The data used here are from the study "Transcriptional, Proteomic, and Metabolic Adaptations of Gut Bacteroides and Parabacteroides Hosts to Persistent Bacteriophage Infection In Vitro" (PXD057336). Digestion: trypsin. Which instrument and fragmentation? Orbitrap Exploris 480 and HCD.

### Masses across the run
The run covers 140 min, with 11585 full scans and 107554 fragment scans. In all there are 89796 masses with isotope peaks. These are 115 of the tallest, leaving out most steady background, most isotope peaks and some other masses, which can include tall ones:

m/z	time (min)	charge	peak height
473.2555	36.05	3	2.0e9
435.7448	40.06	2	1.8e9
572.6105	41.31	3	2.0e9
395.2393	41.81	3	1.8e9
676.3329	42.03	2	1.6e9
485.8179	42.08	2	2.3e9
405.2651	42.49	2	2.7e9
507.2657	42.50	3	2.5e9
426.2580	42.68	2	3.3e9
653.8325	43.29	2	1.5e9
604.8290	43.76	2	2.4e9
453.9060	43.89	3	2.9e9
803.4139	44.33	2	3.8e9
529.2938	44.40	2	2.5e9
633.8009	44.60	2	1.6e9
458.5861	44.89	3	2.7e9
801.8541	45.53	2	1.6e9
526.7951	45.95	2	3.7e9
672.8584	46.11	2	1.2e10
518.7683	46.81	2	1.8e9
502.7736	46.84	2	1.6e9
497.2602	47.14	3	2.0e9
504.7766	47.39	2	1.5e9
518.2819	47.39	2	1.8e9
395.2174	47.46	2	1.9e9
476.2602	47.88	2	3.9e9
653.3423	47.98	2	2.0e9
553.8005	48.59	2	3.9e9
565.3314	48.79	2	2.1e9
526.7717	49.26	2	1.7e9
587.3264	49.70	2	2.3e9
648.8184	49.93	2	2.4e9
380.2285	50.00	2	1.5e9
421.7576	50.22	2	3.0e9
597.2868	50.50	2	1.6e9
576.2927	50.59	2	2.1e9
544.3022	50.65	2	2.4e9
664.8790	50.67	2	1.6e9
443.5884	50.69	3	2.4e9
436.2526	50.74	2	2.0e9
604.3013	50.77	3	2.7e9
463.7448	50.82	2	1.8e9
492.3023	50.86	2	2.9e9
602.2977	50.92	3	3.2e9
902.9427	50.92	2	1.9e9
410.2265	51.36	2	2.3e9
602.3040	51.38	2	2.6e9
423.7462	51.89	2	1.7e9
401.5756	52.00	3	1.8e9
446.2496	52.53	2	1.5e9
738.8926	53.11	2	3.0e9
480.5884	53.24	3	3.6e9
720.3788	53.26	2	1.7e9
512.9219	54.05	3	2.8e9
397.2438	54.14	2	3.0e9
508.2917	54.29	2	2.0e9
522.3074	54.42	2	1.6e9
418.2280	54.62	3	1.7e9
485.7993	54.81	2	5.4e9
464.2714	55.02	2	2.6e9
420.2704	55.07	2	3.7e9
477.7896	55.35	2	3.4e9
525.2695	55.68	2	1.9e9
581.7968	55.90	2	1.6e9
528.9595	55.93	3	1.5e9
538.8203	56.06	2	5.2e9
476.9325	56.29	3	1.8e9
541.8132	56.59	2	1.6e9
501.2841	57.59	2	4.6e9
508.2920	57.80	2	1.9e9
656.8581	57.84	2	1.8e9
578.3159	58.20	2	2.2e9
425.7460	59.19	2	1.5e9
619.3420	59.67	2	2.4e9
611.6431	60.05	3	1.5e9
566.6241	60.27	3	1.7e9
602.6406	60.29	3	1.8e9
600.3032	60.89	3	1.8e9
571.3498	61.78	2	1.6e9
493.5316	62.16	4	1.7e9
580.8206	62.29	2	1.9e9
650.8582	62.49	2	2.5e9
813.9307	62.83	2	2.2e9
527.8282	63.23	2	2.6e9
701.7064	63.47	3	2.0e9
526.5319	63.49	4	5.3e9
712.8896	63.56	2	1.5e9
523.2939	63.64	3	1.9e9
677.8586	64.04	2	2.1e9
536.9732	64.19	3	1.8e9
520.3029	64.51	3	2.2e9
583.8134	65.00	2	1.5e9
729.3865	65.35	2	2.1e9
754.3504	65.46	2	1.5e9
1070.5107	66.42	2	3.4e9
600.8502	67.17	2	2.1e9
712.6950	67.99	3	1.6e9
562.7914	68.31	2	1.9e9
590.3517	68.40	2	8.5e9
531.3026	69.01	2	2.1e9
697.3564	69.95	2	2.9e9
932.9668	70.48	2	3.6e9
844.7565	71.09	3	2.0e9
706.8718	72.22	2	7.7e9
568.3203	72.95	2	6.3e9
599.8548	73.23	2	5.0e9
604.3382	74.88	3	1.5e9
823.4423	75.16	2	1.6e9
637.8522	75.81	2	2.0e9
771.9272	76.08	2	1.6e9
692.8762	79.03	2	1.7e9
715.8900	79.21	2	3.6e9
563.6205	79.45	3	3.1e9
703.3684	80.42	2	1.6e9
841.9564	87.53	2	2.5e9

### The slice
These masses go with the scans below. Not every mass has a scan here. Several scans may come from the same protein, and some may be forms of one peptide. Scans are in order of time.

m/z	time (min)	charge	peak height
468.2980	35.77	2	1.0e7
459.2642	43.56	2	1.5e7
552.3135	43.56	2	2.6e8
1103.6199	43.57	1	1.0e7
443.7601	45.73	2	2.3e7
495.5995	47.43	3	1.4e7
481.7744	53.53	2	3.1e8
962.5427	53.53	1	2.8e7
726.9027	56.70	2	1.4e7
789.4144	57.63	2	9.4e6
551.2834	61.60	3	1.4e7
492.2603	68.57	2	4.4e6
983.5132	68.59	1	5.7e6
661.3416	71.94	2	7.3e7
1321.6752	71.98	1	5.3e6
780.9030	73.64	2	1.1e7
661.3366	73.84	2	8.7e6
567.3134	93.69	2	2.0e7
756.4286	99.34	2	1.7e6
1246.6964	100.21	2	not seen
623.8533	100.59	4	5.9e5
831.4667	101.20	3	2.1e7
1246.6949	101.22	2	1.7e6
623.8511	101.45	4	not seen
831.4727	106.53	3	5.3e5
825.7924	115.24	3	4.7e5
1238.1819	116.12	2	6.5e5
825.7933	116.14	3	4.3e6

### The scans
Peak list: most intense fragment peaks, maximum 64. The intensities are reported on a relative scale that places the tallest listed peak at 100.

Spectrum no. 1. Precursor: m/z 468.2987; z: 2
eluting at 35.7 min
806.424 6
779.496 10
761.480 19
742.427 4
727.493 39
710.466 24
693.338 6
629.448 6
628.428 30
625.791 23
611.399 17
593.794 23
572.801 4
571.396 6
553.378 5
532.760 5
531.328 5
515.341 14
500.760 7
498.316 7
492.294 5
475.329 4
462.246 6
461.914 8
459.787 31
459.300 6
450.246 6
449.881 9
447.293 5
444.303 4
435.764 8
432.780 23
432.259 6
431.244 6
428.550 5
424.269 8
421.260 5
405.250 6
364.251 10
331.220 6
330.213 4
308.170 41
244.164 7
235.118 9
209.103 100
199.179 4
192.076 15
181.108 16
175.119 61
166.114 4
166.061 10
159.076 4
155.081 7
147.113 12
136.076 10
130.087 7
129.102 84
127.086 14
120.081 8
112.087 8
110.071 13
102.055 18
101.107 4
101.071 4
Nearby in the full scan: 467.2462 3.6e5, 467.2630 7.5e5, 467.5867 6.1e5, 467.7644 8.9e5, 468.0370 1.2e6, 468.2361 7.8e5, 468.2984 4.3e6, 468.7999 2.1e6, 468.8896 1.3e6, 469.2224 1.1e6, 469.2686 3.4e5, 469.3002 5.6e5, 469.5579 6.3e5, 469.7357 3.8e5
Explained peaks: 175.119 [y1 +R], 331.220 [y2 +R], 444.303 [y3 +I], 515.341 [y4 +A], 628.428 [y5 +I], 727.493 [y6 +V], 364.251 [y6^2], 432.780 [y7^2 +H], 209.103 [b2 +AH], 308.170 [b3 +V], 421.260 [b4 +I], 492.294 [b5 +A], 761.480 [b7 +IR], 498.316 [y4-NH3], 611.399 [y5-NH3], 710.466 [y6-NH3], 424.269 [y7-NH3^2], 181.108 [a2], 459.787 [parent-NH3^2], 110.071 [imm H], 112.087 [imm R-NH3]
Ranking:
1) AHVIAIRR - 0.99
Protein: UDP-glucose 4-epimerase (lnpD, A0A6N2SJ50, Bacteroides intestinalis)

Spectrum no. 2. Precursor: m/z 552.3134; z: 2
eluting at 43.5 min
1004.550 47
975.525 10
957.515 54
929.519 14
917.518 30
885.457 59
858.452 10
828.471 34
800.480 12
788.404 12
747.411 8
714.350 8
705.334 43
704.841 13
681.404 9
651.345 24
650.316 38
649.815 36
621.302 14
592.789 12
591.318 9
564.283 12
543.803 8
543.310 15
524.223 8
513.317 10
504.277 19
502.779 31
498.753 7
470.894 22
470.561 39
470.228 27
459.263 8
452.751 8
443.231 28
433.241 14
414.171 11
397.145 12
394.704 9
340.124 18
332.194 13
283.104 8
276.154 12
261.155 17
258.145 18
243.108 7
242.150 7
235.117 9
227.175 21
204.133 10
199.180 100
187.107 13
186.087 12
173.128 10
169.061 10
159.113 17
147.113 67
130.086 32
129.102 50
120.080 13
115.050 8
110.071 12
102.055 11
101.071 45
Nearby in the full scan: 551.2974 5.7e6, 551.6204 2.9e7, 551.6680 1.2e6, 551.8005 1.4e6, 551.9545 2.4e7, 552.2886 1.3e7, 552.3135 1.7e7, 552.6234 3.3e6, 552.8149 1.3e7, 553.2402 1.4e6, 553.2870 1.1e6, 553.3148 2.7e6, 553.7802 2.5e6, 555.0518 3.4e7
Explained peaks: 147.113 [y1 +K], 276.154 [y2 +E], 591.318 [y5 +PAF], 747.411 [y6 +R], 917.518 [y8 +GI], 459.263 [y8^2], 1004.550 [y9 +S], 502.779 [y9^2], 187.107 [b2 +VS], 513.317 [b5 +GIR], 681.404 [b7 +PA], 828.471 [b8 +F], 957.515 [b9 +E], 129.102 [y1-H2O], 130.086 [y1-NH3], 258.145 [y2-H2O], 159.113 [a2], 800.480 [a8], 929.519 [a9], 543.310 [parent-H2O^2], 543.803 [parent-NH3^2], 102.055 [imm E], 120.080 [imm F]
Ranking:
1) VSGIRPAFEK - 0.99
Protein: UDP-glucose 4-epimerase (lnpD, A0A6N2SJ50, Bacteroides intestinalis)
Another precursor seems to contribute: LIQGGGGGQPHFATAGGK (3+, m/z 551.62): 204.133 [y2], 227.175 [b2], 261.155 [y3], 332.194 [y4], 433.241 [y5], 504.277 [y6], 651.345 [y7], 788.404 [y8], 885.457 [y9]

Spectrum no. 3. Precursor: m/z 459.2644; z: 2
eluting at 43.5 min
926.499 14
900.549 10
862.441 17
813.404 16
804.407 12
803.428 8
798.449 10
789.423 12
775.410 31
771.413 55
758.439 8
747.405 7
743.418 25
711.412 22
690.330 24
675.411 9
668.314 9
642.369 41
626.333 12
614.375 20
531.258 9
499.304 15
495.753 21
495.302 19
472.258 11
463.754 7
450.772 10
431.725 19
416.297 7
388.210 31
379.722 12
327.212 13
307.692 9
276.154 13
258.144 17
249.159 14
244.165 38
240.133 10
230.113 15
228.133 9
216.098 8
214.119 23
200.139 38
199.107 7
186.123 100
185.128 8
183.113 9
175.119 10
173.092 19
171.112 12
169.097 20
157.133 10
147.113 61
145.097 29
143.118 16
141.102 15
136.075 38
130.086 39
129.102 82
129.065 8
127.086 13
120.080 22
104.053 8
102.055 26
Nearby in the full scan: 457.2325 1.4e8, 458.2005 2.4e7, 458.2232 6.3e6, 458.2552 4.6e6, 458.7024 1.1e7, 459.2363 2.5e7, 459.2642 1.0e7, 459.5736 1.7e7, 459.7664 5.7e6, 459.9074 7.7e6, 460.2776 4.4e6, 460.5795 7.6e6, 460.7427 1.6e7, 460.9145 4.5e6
Against scan 2, the neutral mass is about 186.10 Da lighter. The two peak together, so the shorter may have broken off the longer in the ion source. The peaks in common include that scan's y1, y2 and y6. Moved by the same mass: scan 2's b5 to 327.212 (b3 here), b7 to 495.302 (b5 here), b8 to 642.369 (b6 here), b9 to 771.413 (b7 here).
Explained peaks: 147.113 [y1 +K], 276.154 [y2 +E], 747.405 [y6], 171.112 [b2 +GI], 327.212 [b3 +R], 495.302 [b5 +PA], 642.369 [b6 +F], 771.413 [b7 +E], 129.102 [y1-H2O], 130.086 [y1-NH3], 258.144 [y2-H2O], 143.118 [a2], 614.375 [a6], 743.418 [a7], 102.055 [imm E], 120.080 [imm F]
Ranking:
1) GIRPAFEK - 0.98
Protein: UDP-glucose 4-epimerase (lnpD, A0A6N2SJ50, Bacteroides intestinalis)

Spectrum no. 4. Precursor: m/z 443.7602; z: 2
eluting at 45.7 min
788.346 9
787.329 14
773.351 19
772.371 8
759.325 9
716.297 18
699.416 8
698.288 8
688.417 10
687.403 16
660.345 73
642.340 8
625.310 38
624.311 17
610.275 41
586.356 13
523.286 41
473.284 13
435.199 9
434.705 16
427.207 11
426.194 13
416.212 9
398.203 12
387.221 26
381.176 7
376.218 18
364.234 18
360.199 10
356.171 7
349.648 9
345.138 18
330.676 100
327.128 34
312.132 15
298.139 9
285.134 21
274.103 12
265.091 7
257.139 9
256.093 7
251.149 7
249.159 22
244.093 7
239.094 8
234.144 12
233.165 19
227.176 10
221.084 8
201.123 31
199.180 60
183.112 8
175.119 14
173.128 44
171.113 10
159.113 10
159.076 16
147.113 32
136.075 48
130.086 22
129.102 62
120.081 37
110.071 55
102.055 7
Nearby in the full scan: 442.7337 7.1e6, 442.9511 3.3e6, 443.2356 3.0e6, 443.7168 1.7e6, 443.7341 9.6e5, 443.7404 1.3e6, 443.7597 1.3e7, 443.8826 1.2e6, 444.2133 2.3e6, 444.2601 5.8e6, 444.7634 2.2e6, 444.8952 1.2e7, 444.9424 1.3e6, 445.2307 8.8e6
Explained peaks: 147.113 [y1 +K], 234.144 [y2 +S], 376.218 [y4 +AA], 523.286 [y5 +F], 660.345 [y6 +H], 330.676 [y6^2], 387.221 [y7^2 +I], 227.176 [b2 +II], 364.234 [b3 +H], 129.102 [y1-H2O], 130.086 [y1-NH3], 642.340 [y6-H2O], 199.180 [a2], 356.171 [int(HFA)], 427.207 [int(HFAA)], 110.071 [imm H], 120.081 [imm F]
Ranking:
1) IIHFAASK - 0.99
Protein: UDP-glucose 4-epimerase (lnpD, A0A6N2SJ50, Bacteroides intestinalis)

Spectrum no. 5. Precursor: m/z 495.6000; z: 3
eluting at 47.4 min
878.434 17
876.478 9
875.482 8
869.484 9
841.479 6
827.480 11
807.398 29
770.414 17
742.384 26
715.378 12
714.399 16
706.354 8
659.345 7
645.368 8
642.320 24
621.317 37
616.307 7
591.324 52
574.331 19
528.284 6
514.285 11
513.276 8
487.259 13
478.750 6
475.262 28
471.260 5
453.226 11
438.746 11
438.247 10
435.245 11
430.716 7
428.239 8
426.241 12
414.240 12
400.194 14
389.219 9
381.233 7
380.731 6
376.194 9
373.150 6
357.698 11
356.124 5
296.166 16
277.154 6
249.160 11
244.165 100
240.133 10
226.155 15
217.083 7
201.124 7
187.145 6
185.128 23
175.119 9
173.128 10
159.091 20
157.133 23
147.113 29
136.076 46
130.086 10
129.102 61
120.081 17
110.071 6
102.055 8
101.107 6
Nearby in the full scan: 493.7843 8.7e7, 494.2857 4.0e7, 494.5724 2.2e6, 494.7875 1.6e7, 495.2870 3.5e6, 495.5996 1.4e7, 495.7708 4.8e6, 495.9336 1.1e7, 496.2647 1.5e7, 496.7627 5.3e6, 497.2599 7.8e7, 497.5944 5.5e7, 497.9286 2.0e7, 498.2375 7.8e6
Explained peaks: 147.113 [y1 +K], 244.165 [y2 +P], 616.307 [y5 +WAD], 715.378 [y6 +V], 400.194 [b4], 513.276 [b5 +I], 642.320 [b6 +E], 770.414 [b7 +K], 869.484 [b8 +V], 435.245 [b8^2], 528.284 [b9^2 +W], 621.317 [b11^2 +AD], 129.102 [y1-H2O], 130.086 [y1-NH3], 226.155 [y2-H2O], 426.241 [b8-H2O^2], 373.150 [int(WAD)], 101.107 [imm K], 102.055 [imm E], 159.091 [imm W]
Ranking:
1) RAGDIEKVWADPK - 0.99
Protein: UDP-glucose 4-epimerase (lnpD, A0A6N2SJ50, Bacteroides intestinalis)
Another precursor seems to contribute: IATDPYVGR (2+, m/z 496.26): 175.119 [y1], 185.128 [b2], 591.324 [y5], 706.354 [y6], 807.398 [y7], 878.434 [y8]

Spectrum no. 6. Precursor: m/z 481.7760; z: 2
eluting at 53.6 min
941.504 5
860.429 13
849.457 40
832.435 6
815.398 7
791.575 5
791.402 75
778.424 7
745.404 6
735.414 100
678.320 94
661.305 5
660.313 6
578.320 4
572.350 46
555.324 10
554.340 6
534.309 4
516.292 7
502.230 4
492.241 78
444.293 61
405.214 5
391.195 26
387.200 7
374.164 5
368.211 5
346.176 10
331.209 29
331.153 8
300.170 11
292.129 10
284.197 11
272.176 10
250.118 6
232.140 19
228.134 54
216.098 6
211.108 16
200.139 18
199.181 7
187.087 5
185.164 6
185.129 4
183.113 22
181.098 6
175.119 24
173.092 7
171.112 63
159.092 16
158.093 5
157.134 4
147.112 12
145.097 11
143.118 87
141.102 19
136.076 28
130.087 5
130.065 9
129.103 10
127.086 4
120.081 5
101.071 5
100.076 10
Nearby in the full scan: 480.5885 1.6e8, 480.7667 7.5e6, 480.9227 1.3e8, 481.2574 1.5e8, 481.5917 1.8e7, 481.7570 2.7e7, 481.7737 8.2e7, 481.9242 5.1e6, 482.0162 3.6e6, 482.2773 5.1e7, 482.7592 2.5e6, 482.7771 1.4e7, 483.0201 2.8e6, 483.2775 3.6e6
Explained peaks: 175.119 [y1 +R], 232.140 [y2 +G], 331.209 [y3 +V], 444.293 [y4 +I], 572.350 [y5 +Q], 735.414 [y6 +Y], 368.211 [y6^2], 849.457 [y7 +N], 228.134 [b2 +LN], 391.195 [b3 +Y], 158.093 [y1-NH3], 555.324 [y5-NH3], 832.435 [y7-NH3], 211.108 [b2-NH3], 502.230 [b4-NH3], 200.139 [a2], 292.129 [int(YQ)], 405.214 [int(YQI)], 101.071 [imm Q], 136.076 [imm Y]
Ranking:
1) LNYQIVGR - 0.99
Protein: UDP-glucose 4-epimerase (lnpD, A0A6N2SJ50, Bacteroides intestinalis)

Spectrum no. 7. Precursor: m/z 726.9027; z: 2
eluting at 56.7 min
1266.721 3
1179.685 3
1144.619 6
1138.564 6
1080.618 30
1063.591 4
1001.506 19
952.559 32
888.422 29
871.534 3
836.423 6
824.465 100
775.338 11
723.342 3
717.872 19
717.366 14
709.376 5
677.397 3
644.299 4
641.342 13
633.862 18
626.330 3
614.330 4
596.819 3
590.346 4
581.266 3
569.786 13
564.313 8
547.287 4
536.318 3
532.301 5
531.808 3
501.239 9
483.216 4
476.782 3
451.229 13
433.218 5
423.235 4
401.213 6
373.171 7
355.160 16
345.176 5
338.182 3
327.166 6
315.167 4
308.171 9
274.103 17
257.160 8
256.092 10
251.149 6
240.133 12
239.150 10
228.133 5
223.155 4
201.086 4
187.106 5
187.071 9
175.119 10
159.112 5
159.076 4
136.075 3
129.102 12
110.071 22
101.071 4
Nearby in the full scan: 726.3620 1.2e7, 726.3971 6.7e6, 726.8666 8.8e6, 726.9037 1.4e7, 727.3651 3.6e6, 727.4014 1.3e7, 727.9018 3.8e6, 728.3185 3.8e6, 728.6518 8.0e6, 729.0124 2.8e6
Explained peaks: 175.119 [y1 +R], 338.182 [y2 +Y], 614.330 [y4 +LY], 824.465 [y6 +PL], 1080.618 [y8 +QK], 1179.685 [y9 +V], 590.346 [y9^2], 1266.721 [y10 +S], 633.862 [y10^2], 187.071 [b2 +GE], 274.103 [b3 +S], 373.171 [b4 +V], 315.167 [b6^2 +QK], 1063.591 [y8-NH3], 532.301 [y8-NH3^2], 256.092 [b3-H2O], 355.160 [b4-H2O], 483.216 [b5-H2O], 159.076 [a2], 345.176 [a4], 159.112 [int(SV-CO)], 187.106 [int(SV)], 228.133 [int(VQ)], 257.160 [int(QK)], 101.071 [imm Q], 136.075 [imm Y]
Ranking:
1) GESVQKPLLYYR - 0.90
Protein: UDP-glucose 4-epimerase (lnpD, A0A6N2SJ50, Bacteroides intestinalis)

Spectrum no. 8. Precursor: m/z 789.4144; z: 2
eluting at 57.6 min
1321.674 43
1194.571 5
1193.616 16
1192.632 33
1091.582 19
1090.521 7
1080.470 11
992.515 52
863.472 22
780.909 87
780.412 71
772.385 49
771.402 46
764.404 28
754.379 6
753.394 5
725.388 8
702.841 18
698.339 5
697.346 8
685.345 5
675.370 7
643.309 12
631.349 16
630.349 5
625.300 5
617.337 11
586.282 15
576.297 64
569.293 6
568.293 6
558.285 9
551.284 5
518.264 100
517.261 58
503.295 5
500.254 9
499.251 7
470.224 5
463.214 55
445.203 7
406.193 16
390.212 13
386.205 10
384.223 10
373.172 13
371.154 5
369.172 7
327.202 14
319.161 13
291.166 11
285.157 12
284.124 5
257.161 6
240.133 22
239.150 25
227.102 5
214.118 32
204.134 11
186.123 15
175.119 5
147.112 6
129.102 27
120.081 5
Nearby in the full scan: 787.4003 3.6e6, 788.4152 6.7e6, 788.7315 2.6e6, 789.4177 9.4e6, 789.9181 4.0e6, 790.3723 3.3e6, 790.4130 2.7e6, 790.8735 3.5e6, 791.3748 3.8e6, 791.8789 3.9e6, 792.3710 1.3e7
Explained peaks: 175.119 [y1 +R], 390.212 [y4 +GTG], 503.295 [y5 +I], 617.337 [y6 +N], 764.404 [y7 +F], 863.472 [y8 +V], 992.515 [y9 +E], 1091.582 [y10 +V], 1192.632 [y11 +T], 1321.674 [y12 +E], 725.388 [y13^2 +K], 257.161 [b2 +QK], 386.205 [b3 +E], 239.150 [b2-H2O], 240.133 [b2-NH3], 369.172 [b3-NH3], 470.224 [b4-NH3], 569.293 [b5-NH3], 697.346 [b6-H2O], 698.339 [b6-NH3], 780.412 [parent-H2O^2], 780.909 [parent-NH3^2], 285.157 [int(NIG)], 120.081 [imm F]
Ranking:
1) QKETVEVFNIGTGR - 0.99
Protein: UDP-glucose 4-epimerase (lnpD, A0A6N2SJ50, Bacteroides intestinalis)

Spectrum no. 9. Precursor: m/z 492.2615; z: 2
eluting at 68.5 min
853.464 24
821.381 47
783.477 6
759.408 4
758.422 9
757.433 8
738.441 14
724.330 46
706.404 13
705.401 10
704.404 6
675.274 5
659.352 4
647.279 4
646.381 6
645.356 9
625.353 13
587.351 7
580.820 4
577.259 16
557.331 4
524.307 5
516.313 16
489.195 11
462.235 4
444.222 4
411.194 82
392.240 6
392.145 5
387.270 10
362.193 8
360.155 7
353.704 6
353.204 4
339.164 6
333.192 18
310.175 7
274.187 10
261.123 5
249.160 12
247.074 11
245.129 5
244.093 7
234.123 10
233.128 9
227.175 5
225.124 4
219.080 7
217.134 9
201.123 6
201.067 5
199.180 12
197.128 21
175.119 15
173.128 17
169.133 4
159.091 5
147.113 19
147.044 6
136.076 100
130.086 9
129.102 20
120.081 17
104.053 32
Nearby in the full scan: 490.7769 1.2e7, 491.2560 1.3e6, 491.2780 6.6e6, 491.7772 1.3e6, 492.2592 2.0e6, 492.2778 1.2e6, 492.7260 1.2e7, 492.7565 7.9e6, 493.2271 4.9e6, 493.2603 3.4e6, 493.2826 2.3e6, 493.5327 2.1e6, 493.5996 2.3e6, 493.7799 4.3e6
Explained peaks: 175.119 [y1 +R], 274.187 [y2 +V], 387.270 [y3 +I], 516.313 [y4 +E], 645.356 [y5 +E], 225.124 [b2 +[-17.0265]-QI], 339.164 [b3 +N], 197.128 [a2]
Ranking:
1) [-17.0265]-QINEEIVR - 0.90
Protein: UDP-glucose 4-epimerase (lnpD, A0A6N2SJ50, Bacteroides intestinalis)
Another precursor seems to contribute: YPFDEWK (2+, m/z 492.73): 147.113 [y1], 261.123 [b2], 333.192 [y2], 462.235 [y3], 577.259 [y4], 724.330 [y5], 821.381 [y6]

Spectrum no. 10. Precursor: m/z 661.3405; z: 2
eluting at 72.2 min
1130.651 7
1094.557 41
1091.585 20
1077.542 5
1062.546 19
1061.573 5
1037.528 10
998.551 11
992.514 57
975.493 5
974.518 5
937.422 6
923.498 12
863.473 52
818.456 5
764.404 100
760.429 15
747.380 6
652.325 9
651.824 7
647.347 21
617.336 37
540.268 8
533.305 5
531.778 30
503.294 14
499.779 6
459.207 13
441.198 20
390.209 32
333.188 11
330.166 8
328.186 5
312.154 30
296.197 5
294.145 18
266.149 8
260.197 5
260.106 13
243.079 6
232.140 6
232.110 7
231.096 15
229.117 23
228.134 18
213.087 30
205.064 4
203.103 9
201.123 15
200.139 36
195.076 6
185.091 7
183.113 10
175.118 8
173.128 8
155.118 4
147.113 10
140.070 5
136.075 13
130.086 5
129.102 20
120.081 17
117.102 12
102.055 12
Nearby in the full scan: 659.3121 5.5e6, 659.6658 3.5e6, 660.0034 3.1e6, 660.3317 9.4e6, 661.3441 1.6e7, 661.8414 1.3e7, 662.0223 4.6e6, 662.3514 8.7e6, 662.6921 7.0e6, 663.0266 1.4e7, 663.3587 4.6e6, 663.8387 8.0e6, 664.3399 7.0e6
Compared with scan 8, this peptide measures about 256.15 Da lighter. Shared peaks include scan 8's y1, y4, y5, y6, y7, y8, y9 and y10.
Explained peaks: 175.118 [y1 +R], 232.140 [y2 +G], 333.188 [y3 +T], 390.209 [y4 +G], 503.294 [y5 +I], 617.336 [y6 +N], 764.404 [y7 +F], 863.473 [y8 +V], 992.514 [y9 +E], 1091.585 [y10 +V], 231.096 [b2 +ET], 330.166 [b3 +V], 459.207 [b4 +E], 747.380 [y7-NH3], 975.493 [y9-NH3], 213.087 [b2-H2O], 312.154 [b3-H2O], 441.198 [b4-H2O], 540.268 [b5-H2O], 102.055 [a1], 203.103 [a2], 173.128 [int(TV-CO)], 183.113 [int(TV-H2O)], 201.123 [int(TV)], 229.117 [int(VE)], 328.186 [int(VEV)], 120.081 [imm F]
Ranking:
1) ETVEVFNIGTGR - 0.99
Protein: UDP-glucose 4-epimerase (lnpD, A0A6N2SJ50, Bacteroides intestinalis)
Another precursor seems to contribute: NLGNYINSITGR (2+, m/z 661.34): 228.134 [b2], 533.305 [y5], 647.347 [y6], 760.429 [y7], 923.498 [y8], 1094.557 [y10]

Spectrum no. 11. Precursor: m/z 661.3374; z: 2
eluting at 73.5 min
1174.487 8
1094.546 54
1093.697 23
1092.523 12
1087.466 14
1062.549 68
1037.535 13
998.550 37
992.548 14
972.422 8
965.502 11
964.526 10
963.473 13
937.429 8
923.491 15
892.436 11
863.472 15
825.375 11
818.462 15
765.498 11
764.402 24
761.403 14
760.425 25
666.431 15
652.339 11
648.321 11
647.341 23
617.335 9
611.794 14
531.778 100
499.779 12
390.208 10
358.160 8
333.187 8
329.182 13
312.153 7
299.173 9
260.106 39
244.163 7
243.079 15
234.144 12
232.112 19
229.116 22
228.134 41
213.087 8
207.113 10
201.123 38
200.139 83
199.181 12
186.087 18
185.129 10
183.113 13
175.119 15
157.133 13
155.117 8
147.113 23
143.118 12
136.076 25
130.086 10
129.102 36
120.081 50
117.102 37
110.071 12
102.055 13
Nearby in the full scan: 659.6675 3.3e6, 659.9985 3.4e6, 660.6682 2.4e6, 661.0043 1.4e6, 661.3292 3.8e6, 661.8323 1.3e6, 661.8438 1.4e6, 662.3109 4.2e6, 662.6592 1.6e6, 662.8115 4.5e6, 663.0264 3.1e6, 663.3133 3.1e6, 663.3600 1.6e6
Same precursor as scan 10. The peaks in common include that scan's y1, y3, y4, y6, y7 and y8.
Explained peaks: 175.119 [y1 +R], 333.187 [y3 +TG], 390.208 [y4 +G], 617.335 [y6 +NI], 764.402 [y7 +F], 863.472 [y8 +V], 213.087 [b2-H2O], 312.153 [b3-H2O], 102.055 [a1], 652.339 [parent-H2O^2], 120.081 [imm F]
Ranking:
1) ETVEVFNIGTGR - 0.90
Protein: UDP-glucose 4-epimerase (lnpD, A0A6N2SJ50, Bacteroides intestinalis)

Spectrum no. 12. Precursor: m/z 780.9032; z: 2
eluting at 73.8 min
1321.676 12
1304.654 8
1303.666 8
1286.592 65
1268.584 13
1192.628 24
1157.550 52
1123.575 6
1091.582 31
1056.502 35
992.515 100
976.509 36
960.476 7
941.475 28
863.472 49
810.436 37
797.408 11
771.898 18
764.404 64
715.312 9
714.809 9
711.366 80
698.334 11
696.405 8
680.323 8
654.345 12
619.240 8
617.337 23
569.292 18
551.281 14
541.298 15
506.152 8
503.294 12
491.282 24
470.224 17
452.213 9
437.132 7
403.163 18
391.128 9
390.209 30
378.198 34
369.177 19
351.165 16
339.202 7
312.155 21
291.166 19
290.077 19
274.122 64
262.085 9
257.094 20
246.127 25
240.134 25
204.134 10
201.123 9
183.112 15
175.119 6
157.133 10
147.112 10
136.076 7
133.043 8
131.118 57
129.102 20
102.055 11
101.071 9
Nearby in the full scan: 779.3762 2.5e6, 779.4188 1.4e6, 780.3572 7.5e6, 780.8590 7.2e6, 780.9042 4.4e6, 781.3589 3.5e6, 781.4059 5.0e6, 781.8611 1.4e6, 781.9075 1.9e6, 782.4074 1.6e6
Relative to scan 8, the neutral mass is about 17.02 Da lighter. The peaks in common include scan 8's y5, y6, y7, y8, y9, y10, y11 and y12. Shifted by that mass: that scan's b2 to 240.134, b3 to 369.177.
Explained peaks: 175.119 [y1 +R], 390.209 [y4 +GTG], 503.294 [y5 +I], 617.337 [y6 +N], 764.404 [y7 +F], 863.472 [y8 +V], 992.515 [y9 +E], 1091.582 [y10 +V], 1192.628 [y11 +T], 1321.676 [y12 +E], 240.134 [b2 +[-17.0265]-QK], 369.177 [b3 +E], 470.224 [b4 +T], 569.292 [b5 +V], 698.334 [b6 +E], 797.408 [b7 +V], 1303.666 [y12-H2O], 1304.654 [y12-NH3], 351.165 [b3-H2O], 452.213 [b4-H2O], 551.281 [b5-H2O], 680.323 [b6-H2O], 541.298 [a5], 771.898 [parent-H2O^2], 101.071 [imm Q], 102.055 [imm E]
Ranking:
1) [-17.0265]-QKETVEVFNIGTGR - 0.99
Protein: UDP-glucose 4-epimerase (lnpD, A0A6N2SJ50, Bacteroides intestinalis)
Another precursor seems to contribute: LC[+57.0215]ETDMVGYLSSGK (2+, m/z 780.35): 147.112 [y1], 204.134 [y2], 274.122 [b2], 291.166 [y3], 378.198 [y4], 403.163 [b3], 491.282 [y5], 619.240 [b5], 654.345 [y6], 711.366 [y7], 810.436 [y8], 941.475 [y9], 1056.502 [y10], 1157.550 [y11], 1286.592 [y12]

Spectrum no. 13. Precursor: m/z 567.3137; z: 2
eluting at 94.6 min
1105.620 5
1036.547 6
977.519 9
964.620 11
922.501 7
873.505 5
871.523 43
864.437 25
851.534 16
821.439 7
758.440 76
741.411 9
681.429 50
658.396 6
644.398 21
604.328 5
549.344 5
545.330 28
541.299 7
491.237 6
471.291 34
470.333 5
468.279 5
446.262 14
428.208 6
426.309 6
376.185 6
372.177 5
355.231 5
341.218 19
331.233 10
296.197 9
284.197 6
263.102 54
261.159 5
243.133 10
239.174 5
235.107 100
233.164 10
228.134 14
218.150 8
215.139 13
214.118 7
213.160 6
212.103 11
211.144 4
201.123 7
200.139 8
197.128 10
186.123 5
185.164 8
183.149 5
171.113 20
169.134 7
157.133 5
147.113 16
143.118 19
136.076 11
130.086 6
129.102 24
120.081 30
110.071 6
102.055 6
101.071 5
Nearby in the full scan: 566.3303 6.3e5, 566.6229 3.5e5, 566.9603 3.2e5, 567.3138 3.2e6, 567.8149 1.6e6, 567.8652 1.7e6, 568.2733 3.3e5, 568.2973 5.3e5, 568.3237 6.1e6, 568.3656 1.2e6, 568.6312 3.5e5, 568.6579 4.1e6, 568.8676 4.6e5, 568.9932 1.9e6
Explained peaks: 147.113 [y1 +K], 218.150 [y2 +A], 331.233 [y3 +L], 446.262 [y4 +D], 545.330 [y5 +V], 644.398 [y6 +V], 758.440 [y7 +N], 871.523 [y8 +I], 263.102 [b2 +DF], 376.185 [b3 +I], 129.102 [y1-H2O], 130.086 [y1-NH3], 200.139 [y2-H2O], 201.123 [y2-NH3], 741.411 [y7-NH3], 235.107 [a2], 186.123 [int(NV-CO)], 214.118 [int(NV)], 228.134 [int(IN)], 233.164 [int(FI-CO)], 261.159 [int(FI)], 120.081 [imm F]
Ranking:
1) DFINVVDLAK - 0.99
Protein: UDP-glucose 4-epimerase (lnpD, A0A6N2SJ50, Bacteroides intestinalis)
Another precursor seems to contribute: AVLGLPIPNIK (2+, m/z 567.86): 171.113 [b2], 284.197 [b3], 341.218 [b4], 471.291 [y4], 681.429 [y6], 851.534 [y8], 964.620 [y9]

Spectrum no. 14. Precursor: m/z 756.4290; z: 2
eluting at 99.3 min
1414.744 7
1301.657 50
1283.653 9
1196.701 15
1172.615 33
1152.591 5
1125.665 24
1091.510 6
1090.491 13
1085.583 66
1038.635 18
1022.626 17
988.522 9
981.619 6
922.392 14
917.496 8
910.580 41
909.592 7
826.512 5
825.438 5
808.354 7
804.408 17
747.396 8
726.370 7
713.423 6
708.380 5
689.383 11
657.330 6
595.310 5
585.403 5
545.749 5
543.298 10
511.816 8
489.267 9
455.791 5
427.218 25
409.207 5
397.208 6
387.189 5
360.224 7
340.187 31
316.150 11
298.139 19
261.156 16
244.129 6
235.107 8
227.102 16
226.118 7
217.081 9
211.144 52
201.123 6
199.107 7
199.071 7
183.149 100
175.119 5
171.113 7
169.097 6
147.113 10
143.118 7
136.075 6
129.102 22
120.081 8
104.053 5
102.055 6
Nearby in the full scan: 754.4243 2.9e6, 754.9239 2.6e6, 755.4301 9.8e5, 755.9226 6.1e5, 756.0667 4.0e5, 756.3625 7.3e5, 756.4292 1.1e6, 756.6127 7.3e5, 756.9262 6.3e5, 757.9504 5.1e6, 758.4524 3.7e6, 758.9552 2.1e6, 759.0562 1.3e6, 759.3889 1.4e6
Explained peaks: 175.119 [y1 +R], 585.403 [y5], 910.580 [y8 +PIN[+0.9840]], 455.791 [y8^2], 981.619 [y9 +A], 1038.635 [y10 +G], 1125.665 [y11 +S], 1196.701 [y12 +A], 217.081 [b2 +DT], 316.150 [b3 +V], 387.189 [b4 +A], 199.071 [b2-H2O], 298.139 [b3-H2O]
Ranking:
1) DTVASGAPIN[+0.9840]AILLR - 0.95
Protein: UDP-glucose 4-epimerase (lnpD, A0A6N2SJ50, Bacteroides intestinalis)

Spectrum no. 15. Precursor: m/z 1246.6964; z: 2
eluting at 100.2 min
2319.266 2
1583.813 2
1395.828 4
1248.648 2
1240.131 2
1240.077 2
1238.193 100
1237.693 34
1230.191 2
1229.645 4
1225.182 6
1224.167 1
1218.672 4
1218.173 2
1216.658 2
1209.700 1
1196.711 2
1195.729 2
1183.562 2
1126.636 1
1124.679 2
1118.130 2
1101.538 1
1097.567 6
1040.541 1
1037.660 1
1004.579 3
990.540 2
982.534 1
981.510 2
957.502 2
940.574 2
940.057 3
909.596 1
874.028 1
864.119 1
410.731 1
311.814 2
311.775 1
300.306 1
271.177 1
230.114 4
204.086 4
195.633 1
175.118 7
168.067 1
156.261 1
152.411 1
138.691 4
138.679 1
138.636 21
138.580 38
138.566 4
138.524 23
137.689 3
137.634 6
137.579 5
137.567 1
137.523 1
Explained peaks: 175.118 [y1 +R], 909.596 [y8], 1037.660 [y10 +GA], 1124.679 [y11 +S], 1195.729 [y12 +A], 1395.828 [y14 +TV], 940.057 [y18^2], 1004.579 [y19^2 +E], 982.534 [b8], 1097.567 [b9 +D], 1583.813 [b15], 271.177 [y2-NH3], 981.510 [b19-NH3^2], 1237.693 [parent-H2O^2], 1238.193 [parent-NH3^2]
Ranking:
1) QINEEIVRDTVASGAPINAILLR - 0.90
Protein: UDP-glucose 4-epimerase (lnpD, A0A6N2SJ50, Bacteroides intestinalis)

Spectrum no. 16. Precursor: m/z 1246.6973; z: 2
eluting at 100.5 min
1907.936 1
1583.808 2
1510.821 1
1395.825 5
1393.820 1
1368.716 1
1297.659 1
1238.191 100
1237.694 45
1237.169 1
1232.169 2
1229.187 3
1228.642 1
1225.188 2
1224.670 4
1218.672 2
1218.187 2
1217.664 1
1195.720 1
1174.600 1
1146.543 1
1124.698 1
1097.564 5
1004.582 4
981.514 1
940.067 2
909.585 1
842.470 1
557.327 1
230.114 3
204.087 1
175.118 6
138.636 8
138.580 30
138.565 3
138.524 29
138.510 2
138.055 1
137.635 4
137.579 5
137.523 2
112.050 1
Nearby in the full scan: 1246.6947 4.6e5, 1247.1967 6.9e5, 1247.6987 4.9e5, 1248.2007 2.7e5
The same precursor as scan 15 and at about the same time. Recurring here: that scan's b15, y1, y8, y11, y12, y14, y18^2 and y19^2.
Explained peaks: 175.118 [y1 +R], 909.585 [y8], 1124.698 [y11 +SGA], 1195.720 [y12 +A], 1395.825 [y14 +TV], 940.067 [y18^2], 1004.582 [y19^2 +E], 1097.564 [b9], 1297.659 [b11 +TV], 1368.716 [b12 +A], 1583.808 [b15 +SGA], 981.514 [b19-NH3^2], 1237.694 [parent-H2O^2], 1238.191 [parent-NH3^2]
Ranking:
1) QINEEIVRDTVASGAPINAILLR - 0.90
Protein: UDP-glucose 4-epimerase (lnpD, A0A6N2SJ50, Bacteroides intestinalis)

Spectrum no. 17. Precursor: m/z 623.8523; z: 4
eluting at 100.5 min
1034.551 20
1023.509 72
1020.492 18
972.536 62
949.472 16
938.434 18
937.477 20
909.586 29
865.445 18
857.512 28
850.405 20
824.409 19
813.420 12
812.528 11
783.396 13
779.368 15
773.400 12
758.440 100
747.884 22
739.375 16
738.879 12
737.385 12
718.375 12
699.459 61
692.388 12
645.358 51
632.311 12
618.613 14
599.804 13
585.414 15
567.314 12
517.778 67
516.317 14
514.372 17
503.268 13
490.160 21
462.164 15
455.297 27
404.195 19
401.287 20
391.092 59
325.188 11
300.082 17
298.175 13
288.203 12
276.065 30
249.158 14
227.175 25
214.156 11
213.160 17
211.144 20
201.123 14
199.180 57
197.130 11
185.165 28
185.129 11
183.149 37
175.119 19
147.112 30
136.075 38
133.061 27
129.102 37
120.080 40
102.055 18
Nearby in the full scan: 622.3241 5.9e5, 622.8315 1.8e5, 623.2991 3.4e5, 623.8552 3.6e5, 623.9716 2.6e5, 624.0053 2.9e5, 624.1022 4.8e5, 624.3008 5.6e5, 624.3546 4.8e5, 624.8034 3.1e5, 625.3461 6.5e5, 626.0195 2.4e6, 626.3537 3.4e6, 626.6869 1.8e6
Explained peaks: 175.119 [y1 +R], 288.203 [y2 +L], 401.287 [y3 +L], 514.372 [y4 +I], 585.414 [y5 +A], 699.459 [y6 +N], 812.528 [y7 +I], 909.586 [y8 +P], 455.297 [y8^2], 599.804 [b10^2], 747.884 [b14-H2O^2], 783.396 [b15-H2O^2], 214.156 [a2], 102.055 [imm E]
Ranking:
1) QINEEIVRDTVASGAPINAILLR - 0.90
Protein: UDP-glucose 4-epimerase (lnpD, A0A6N2SJ50, Bacteroides intestinalis)

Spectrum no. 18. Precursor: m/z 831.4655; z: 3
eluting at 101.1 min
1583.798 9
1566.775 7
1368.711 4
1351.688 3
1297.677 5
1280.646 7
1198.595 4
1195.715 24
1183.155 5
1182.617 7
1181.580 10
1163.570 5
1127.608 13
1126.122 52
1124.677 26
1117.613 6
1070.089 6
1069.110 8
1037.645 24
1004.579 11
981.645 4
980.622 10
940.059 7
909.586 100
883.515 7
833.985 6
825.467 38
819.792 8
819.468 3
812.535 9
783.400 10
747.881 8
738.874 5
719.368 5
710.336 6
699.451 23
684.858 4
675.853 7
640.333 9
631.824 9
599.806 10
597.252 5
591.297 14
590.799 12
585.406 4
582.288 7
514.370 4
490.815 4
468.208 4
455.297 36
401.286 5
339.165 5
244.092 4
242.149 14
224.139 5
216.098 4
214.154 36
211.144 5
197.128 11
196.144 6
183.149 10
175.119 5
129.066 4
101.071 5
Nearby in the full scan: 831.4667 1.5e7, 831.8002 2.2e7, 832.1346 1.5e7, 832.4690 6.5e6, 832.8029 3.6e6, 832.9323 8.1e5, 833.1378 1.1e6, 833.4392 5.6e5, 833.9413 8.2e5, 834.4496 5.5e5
The same neutral mass as scan 15, at another charge. Shared peaks include scan 15's b15, y1, y8, y10, y11, y12, y18^2 and y19^2.
Explained peaks: 175.119 [y1 +R], 401.286 [y3 +LL], 514.370 [y4 +I], 585.406 [y5 +A], 699.451 [y6 +N], 812.535 [y7 +I], 909.586 [y8 +P], 455.297 [y8^2], 980.622 [y9 +A], 490.815 [y9^2], 1037.645 [y10 +G], 1124.677 [y11 +S], 1195.715 [y12 +A], 833.985 [y16^2], 883.515 [y17^2 +V], 940.059 [y18^2 +I], 1004.579 [y19^2 +E], 1069.110 [y20^2 +E], 1126.122 [y21^2 +N], 242.149 [b2 +QI], 1198.595 [b10], 599.806 [b10^2], 1297.677 [b11 +V], 1368.711 [b12 +A], 684.858 [b12^2], 1583.798 [b15 +SGA], 1117.613 [y21-NH3^2], 224.139 [b2-H2O], 339.165 [b3-NH3], 468.208 [b4-NH3], 597.252 [b5-NH3], 710.336 [b6-NH3], 1181.580 [b10-NH3], 590.799 [b10-H2O^2], 591.297 [b10-NH3^2], 1280.646 [b11-NH3], 640.333 [b11-H2O^2], 1351.688 [b12-NH3], 675.853 [b12-H2O^2], 719.368 [b13-H2O^2], 747.881 [b14-H2O^2], 1566.775 [b15-NH3], 783.400 [b15-H2O^2], 101.071 [a1], 214.154 [a2], 825.467 [parent-H2O^3], 129.066 [int(GA)], 183.149 [int(PI-CO)], 211.144 [int(PI)], 216.098 [int(ASG)], 244.092 [int(NE)]
Ranking:
1) QINEEIVRDTVASGAPINAILLR - 0.99
Protein: UDP-glucose 4-epimerase (lnpD, A0A6N2SJ50, Bacteroides intestinalis)

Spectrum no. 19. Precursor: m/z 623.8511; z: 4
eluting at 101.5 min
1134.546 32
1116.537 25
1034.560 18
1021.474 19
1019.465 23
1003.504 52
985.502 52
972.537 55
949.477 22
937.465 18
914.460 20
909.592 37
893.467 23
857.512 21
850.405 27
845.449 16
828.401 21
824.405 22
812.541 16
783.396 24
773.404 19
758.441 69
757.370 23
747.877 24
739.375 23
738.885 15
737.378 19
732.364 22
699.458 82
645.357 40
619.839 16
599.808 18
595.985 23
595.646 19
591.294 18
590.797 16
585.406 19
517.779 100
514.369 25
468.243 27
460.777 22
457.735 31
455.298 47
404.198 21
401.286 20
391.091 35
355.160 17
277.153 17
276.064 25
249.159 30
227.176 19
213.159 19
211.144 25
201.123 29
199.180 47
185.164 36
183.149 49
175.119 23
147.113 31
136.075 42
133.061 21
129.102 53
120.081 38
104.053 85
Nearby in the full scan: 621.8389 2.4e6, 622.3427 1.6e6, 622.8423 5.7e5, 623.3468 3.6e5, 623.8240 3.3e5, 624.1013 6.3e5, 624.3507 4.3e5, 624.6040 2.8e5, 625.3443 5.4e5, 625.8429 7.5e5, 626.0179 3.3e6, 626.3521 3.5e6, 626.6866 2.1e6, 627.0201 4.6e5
The same neutral mass as scan 18, in a different charge state and at about the same time. Shared peaks include that scan's y1, y3, y4, y5, y6, y7, y8 and y8^2.
Explained peaks: 175.119 [y1 +R], 401.286 [y3 +LL], 514.369 [y4 +I], 585.406 [y5 +A], 699.458 [y6 +N], 812.541 [y7 +I], 909.592 [y8 +P], 455.298 [y8^2], 599.808 [b10^2], 590.797 [b10-H2O^2], 591.294 [b10-NH3^2], 747.877 [b14-H2O^2], 783.396 [b15-H2O^2]
Ranking:
1) QINEEIVRDTVASGAPINAILLR - 0.90
Protein: UDP-glucose 4-epimerase (lnpD, A0A6N2SJ50, Bacteroides intestinalis)

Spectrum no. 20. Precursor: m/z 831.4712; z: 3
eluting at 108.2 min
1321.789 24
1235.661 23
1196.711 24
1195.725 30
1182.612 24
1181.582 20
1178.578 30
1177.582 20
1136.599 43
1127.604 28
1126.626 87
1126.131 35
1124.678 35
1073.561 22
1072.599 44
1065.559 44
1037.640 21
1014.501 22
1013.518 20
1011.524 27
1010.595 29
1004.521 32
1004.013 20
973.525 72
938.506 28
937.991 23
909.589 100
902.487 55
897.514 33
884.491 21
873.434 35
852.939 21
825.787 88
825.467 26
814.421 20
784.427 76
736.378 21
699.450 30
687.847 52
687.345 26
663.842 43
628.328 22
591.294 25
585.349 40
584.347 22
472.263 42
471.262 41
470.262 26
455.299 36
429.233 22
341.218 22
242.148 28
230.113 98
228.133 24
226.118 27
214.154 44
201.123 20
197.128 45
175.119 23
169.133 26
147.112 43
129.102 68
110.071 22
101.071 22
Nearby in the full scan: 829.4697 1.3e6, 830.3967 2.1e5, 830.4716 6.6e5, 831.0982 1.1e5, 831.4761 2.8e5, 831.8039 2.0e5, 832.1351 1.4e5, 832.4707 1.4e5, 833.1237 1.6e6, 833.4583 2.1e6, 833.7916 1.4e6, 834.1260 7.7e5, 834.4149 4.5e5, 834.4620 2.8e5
Same neutral mass as scan 17, at another charge, but 8 min later. Recurring here: scan 17's y1, y6, y8 and y8^2.
Explained peaks: 175.119 [y1 +R], 699.450 [y6], 909.589 [y8 +PI], 455.299 [y8^2], 1037.640 [y10 +GA], 1124.678 [y11 +S], 1195.725 [y12 +A], 1126.131 [y21^2], 242.148 [b2 +QI], 1181.582 [b10-NH3], 591.294 [b10-NH3^2], 101.071 [a1], 214.154 [a2], 825.467 [parent-H2O^3], 825.787 [parent-NH3^3], 226.118 [int(GAP)], 1126.626 [y21^2 M+1]
Ranking:
1) QINEEIVRDTVASGAPINAILLR - 0.90
Protein: UDP-glucose 4-epimerase (lnpD, A0A6N2SJ50, Bacteroides intestinalis)

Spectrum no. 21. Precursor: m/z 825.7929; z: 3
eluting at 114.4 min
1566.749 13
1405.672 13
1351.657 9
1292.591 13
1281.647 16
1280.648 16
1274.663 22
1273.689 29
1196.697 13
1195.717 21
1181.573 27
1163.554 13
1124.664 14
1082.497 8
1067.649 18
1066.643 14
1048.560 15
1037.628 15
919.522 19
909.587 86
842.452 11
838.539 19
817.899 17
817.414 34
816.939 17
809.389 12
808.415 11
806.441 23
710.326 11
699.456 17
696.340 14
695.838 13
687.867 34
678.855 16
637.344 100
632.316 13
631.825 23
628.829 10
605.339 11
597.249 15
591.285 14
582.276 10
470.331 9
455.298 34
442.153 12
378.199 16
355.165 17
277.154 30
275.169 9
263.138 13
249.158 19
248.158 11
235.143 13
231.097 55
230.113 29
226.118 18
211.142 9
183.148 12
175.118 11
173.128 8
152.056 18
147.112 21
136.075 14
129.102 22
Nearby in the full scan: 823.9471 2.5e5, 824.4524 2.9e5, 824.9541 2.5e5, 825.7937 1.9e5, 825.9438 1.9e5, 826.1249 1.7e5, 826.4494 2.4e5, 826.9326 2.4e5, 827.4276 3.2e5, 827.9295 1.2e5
Against scan 18, this peptide measures about 17.02 Da lighter. Recurring here: that scan's y1, y6, y8, y8^2, y10, y11 and y12. Shifted by that mass, divided by the ion's charge: scan 18's b10 to 1181.573, b10^2 to 591.285, b11 to 1280.648, b15 to 1566.749.
Explained peaks: 175.118 [y1 +R], 699.456 [y6], 909.587 [y8 +PI], 455.298 [y8^2], 1037.628 [y10 +GA], 1124.664 [y11 +S], 1195.717 [y12 +A], 597.249 [b5], 710.326 [b6 +I], 809.389 [b7 +V], 1181.573 [b10 +RDT], 591.285 [b10^2], 1280.648 [b11 +V], 1566.749 [b15], 1163.554 [b10-H2O], 631.825 [b11-H2O^2], 632.316 [b11-NH3^2], 226.118 [int(GAP)], 1281.647 [b11 M+1]
Ranking:
1) [-17.0265]-QINEEIVRDTVASGAPINAILLR - 0.90
Protein: UDP-glucose 4-epimerase (lnpD, A0A6N2SJ50, Bacteroides intestinalis)
Another precursor seems to contribute: LYTPQEISAM[+15.9949]ILQK (2+, m/z 825.94): 147.112 [y1], 275.169 [y2], 277.154 [b2], 378.199 [b3], 806.441 [y7], 919.522 [y8], 1048.560 [y9]

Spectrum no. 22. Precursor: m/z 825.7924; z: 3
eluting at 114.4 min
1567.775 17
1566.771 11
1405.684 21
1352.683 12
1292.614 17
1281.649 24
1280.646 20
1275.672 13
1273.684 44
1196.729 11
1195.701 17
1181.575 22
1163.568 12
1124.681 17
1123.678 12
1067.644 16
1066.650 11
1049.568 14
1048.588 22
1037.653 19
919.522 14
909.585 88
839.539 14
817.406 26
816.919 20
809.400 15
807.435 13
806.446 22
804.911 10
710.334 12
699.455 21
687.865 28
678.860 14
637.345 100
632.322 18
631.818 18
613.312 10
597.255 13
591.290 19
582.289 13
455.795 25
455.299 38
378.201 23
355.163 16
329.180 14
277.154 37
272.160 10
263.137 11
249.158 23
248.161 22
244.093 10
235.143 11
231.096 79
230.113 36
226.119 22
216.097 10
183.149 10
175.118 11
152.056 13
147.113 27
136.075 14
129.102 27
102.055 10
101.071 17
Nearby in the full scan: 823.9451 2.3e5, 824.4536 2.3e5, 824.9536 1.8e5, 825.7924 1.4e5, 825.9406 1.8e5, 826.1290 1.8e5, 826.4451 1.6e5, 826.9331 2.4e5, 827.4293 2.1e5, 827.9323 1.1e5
The same precursor as scan 21 and at about the same time. Recurring here: that scan's b11, b15, y1, y6, y8, y8^2, y11 and y12.
Explained peaks: 175.118 [y1 +R], 699.455 [y6], 909.585 [y8 +PI], 455.299 [y8^2], 1037.653 [y10 +GA], 1124.681 [y11 +S], 1195.701 [y12 +A], 597.255 [b5], 710.334 [b6 +I], 809.400 [b7 +V], 1181.575 [b10 +RDT], 591.290 [b10^2], 1280.646 [b11 +V], 1566.771 [b15], 1163.568 [b10-H2O], 582.289 [b10-H2O^2], 631.818 [b11-H2O^2], 216.097 [int(ASG)], 226.119 [int(GAP)], 272.160 [int(TVA)], 101.071 [imm Q], 102.055 [imm E], 632.322 [b11-H2O^2 M+1], 1281.649 [b11 M+1], 1567.775 [b15 M+1]
Ranking:
1) [-17.0265]-QINEEIVRDTVASGAPINAILLR - 0.90
Protein: UDP-glucose 4-epimerase (lnpD, A0A6N2SJ50, Bacteroides intestinalis)
Another precursor seems to contribute: LYTPQEISAM[+15.9949]ILQK (2+, m/z 825.94): 147.113 [y1], 277.154 [b2], 378.201 [b3], 806.446 [y7], 919.522 [y8], 1273.684 [y11]

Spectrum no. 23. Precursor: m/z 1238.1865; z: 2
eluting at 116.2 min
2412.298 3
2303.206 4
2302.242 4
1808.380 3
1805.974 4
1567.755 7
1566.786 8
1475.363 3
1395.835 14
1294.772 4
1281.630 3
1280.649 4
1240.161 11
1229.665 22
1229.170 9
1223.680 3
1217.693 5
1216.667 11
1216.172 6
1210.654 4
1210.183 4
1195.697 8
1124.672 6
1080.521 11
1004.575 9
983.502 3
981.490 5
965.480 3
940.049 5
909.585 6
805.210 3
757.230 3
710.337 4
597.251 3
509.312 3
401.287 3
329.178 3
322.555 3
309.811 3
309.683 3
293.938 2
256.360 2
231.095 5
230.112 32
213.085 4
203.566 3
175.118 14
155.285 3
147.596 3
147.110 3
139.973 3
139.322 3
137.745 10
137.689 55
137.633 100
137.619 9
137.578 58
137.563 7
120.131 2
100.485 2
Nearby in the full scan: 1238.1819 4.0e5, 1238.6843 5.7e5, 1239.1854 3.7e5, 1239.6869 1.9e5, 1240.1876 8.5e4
Same neutral mass as scan 21, in a different charge state, but 2 min later. The peaks in common include scan 21's b5, b6, b11, y1, y8, y11 and y12.
Explained peaks: 175.118 [y1 +R], 401.287 [y3 +LL], 909.585 [y8], 1124.672 [y11 +SGA], 1195.697 [y12 +A], 1294.772 [y13 +V], 1395.835 [y14 +T], 940.049 [y18^2], 1004.575 [y19^2 +E], 597.251 [b5], 710.337 [b6 +I], 1080.521 [b9 +VRD], 1280.649 [b11 +TV], 1566.786 [b15], 981.490 [b19^2], 1229.170 [parent-H2O^2], 1229.665 [parent-NH3^2]
Ranking:
1) [-17.0265]-QINEEIVRDTVASGAPINAILLR - 0.99
Protein: UDP-glucose 4-epimerase (lnpD, A0A6N2SJ50, Bacteroides intestinalis)

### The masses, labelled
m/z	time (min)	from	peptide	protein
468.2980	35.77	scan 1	AHVIAIRR	lnpD
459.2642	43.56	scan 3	GIRPAFEK	lnpD
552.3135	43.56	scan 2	VSGIRPAFEK	lnpD
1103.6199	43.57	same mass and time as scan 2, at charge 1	VSGIRPAFEK	lnpD
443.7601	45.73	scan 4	IIHFAASK	lnpD
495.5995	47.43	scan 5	RAGDIEKVWADPK	lnpD
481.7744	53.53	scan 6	LNYQIVGR	lnpD
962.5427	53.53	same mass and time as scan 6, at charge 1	LNYQIVGR	lnpD
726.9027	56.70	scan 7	GESVQKPLLYYR	lnpD
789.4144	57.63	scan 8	QKETVEVFNIGTGR	lnpD
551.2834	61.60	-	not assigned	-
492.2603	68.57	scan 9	[-17.0265]-QINEEIVR	lnpD
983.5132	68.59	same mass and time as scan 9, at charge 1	[-17.0265]-QINEEIVR	lnpD
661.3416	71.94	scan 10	ETVEVFNIGTGR	lnpD
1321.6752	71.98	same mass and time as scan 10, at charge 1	ETVEVFNIGTGR	lnpD
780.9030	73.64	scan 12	[-17.0265]-QKETVEVFNIGTGR	lnpD
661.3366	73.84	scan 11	ETVEVFNIGTGR	lnpD
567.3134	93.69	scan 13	DFINVVDLAK	lnpD
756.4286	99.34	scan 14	DTVASGAPIN[+0.9840]AILLR	lnpD
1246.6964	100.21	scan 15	QINEEIVRDTVASGAPINAILLR	lnpD
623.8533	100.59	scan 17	QINEEIVRDTVASGAPINAILLR	lnpD
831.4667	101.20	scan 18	QINEEIVRDTVASGAPINAILLR	lnpD
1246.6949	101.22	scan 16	QINEEIVRDTVASGAPINAILLR	lnpD
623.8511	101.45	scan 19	QINEEIVRDTVASGAPINAILLR	lnpD
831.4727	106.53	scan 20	QINEEIVRDTVASGAPINAILLR	lnpD
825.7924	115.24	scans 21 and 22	[-17.0265]-QINEEIVRDTVASGAPINAILLR	lnpD
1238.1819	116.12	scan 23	[-17.0265]-QINEEIVRDTVASGAPINAILLR	lnpD
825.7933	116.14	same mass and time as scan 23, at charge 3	[-17.0265]-QINEEIVRDTVASGAPINAILLR	lnpD

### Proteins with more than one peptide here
- Scans 1, 2, 3, 4, 5, 6, 7, 8, 9, 10, 11, 12, 13, 14, 15, 16, 17, 18, 19, 20, 21, 22 and 23: 13 peptides of UDP-glucose 4-epimerase (lnpD, A0A6N2SJ50, Bacteroides intestinalis). These scans cover residues 58-67, 89-96, 99-110, 166-188, 244-261, 267-280 and 299-319 of its 353 residues.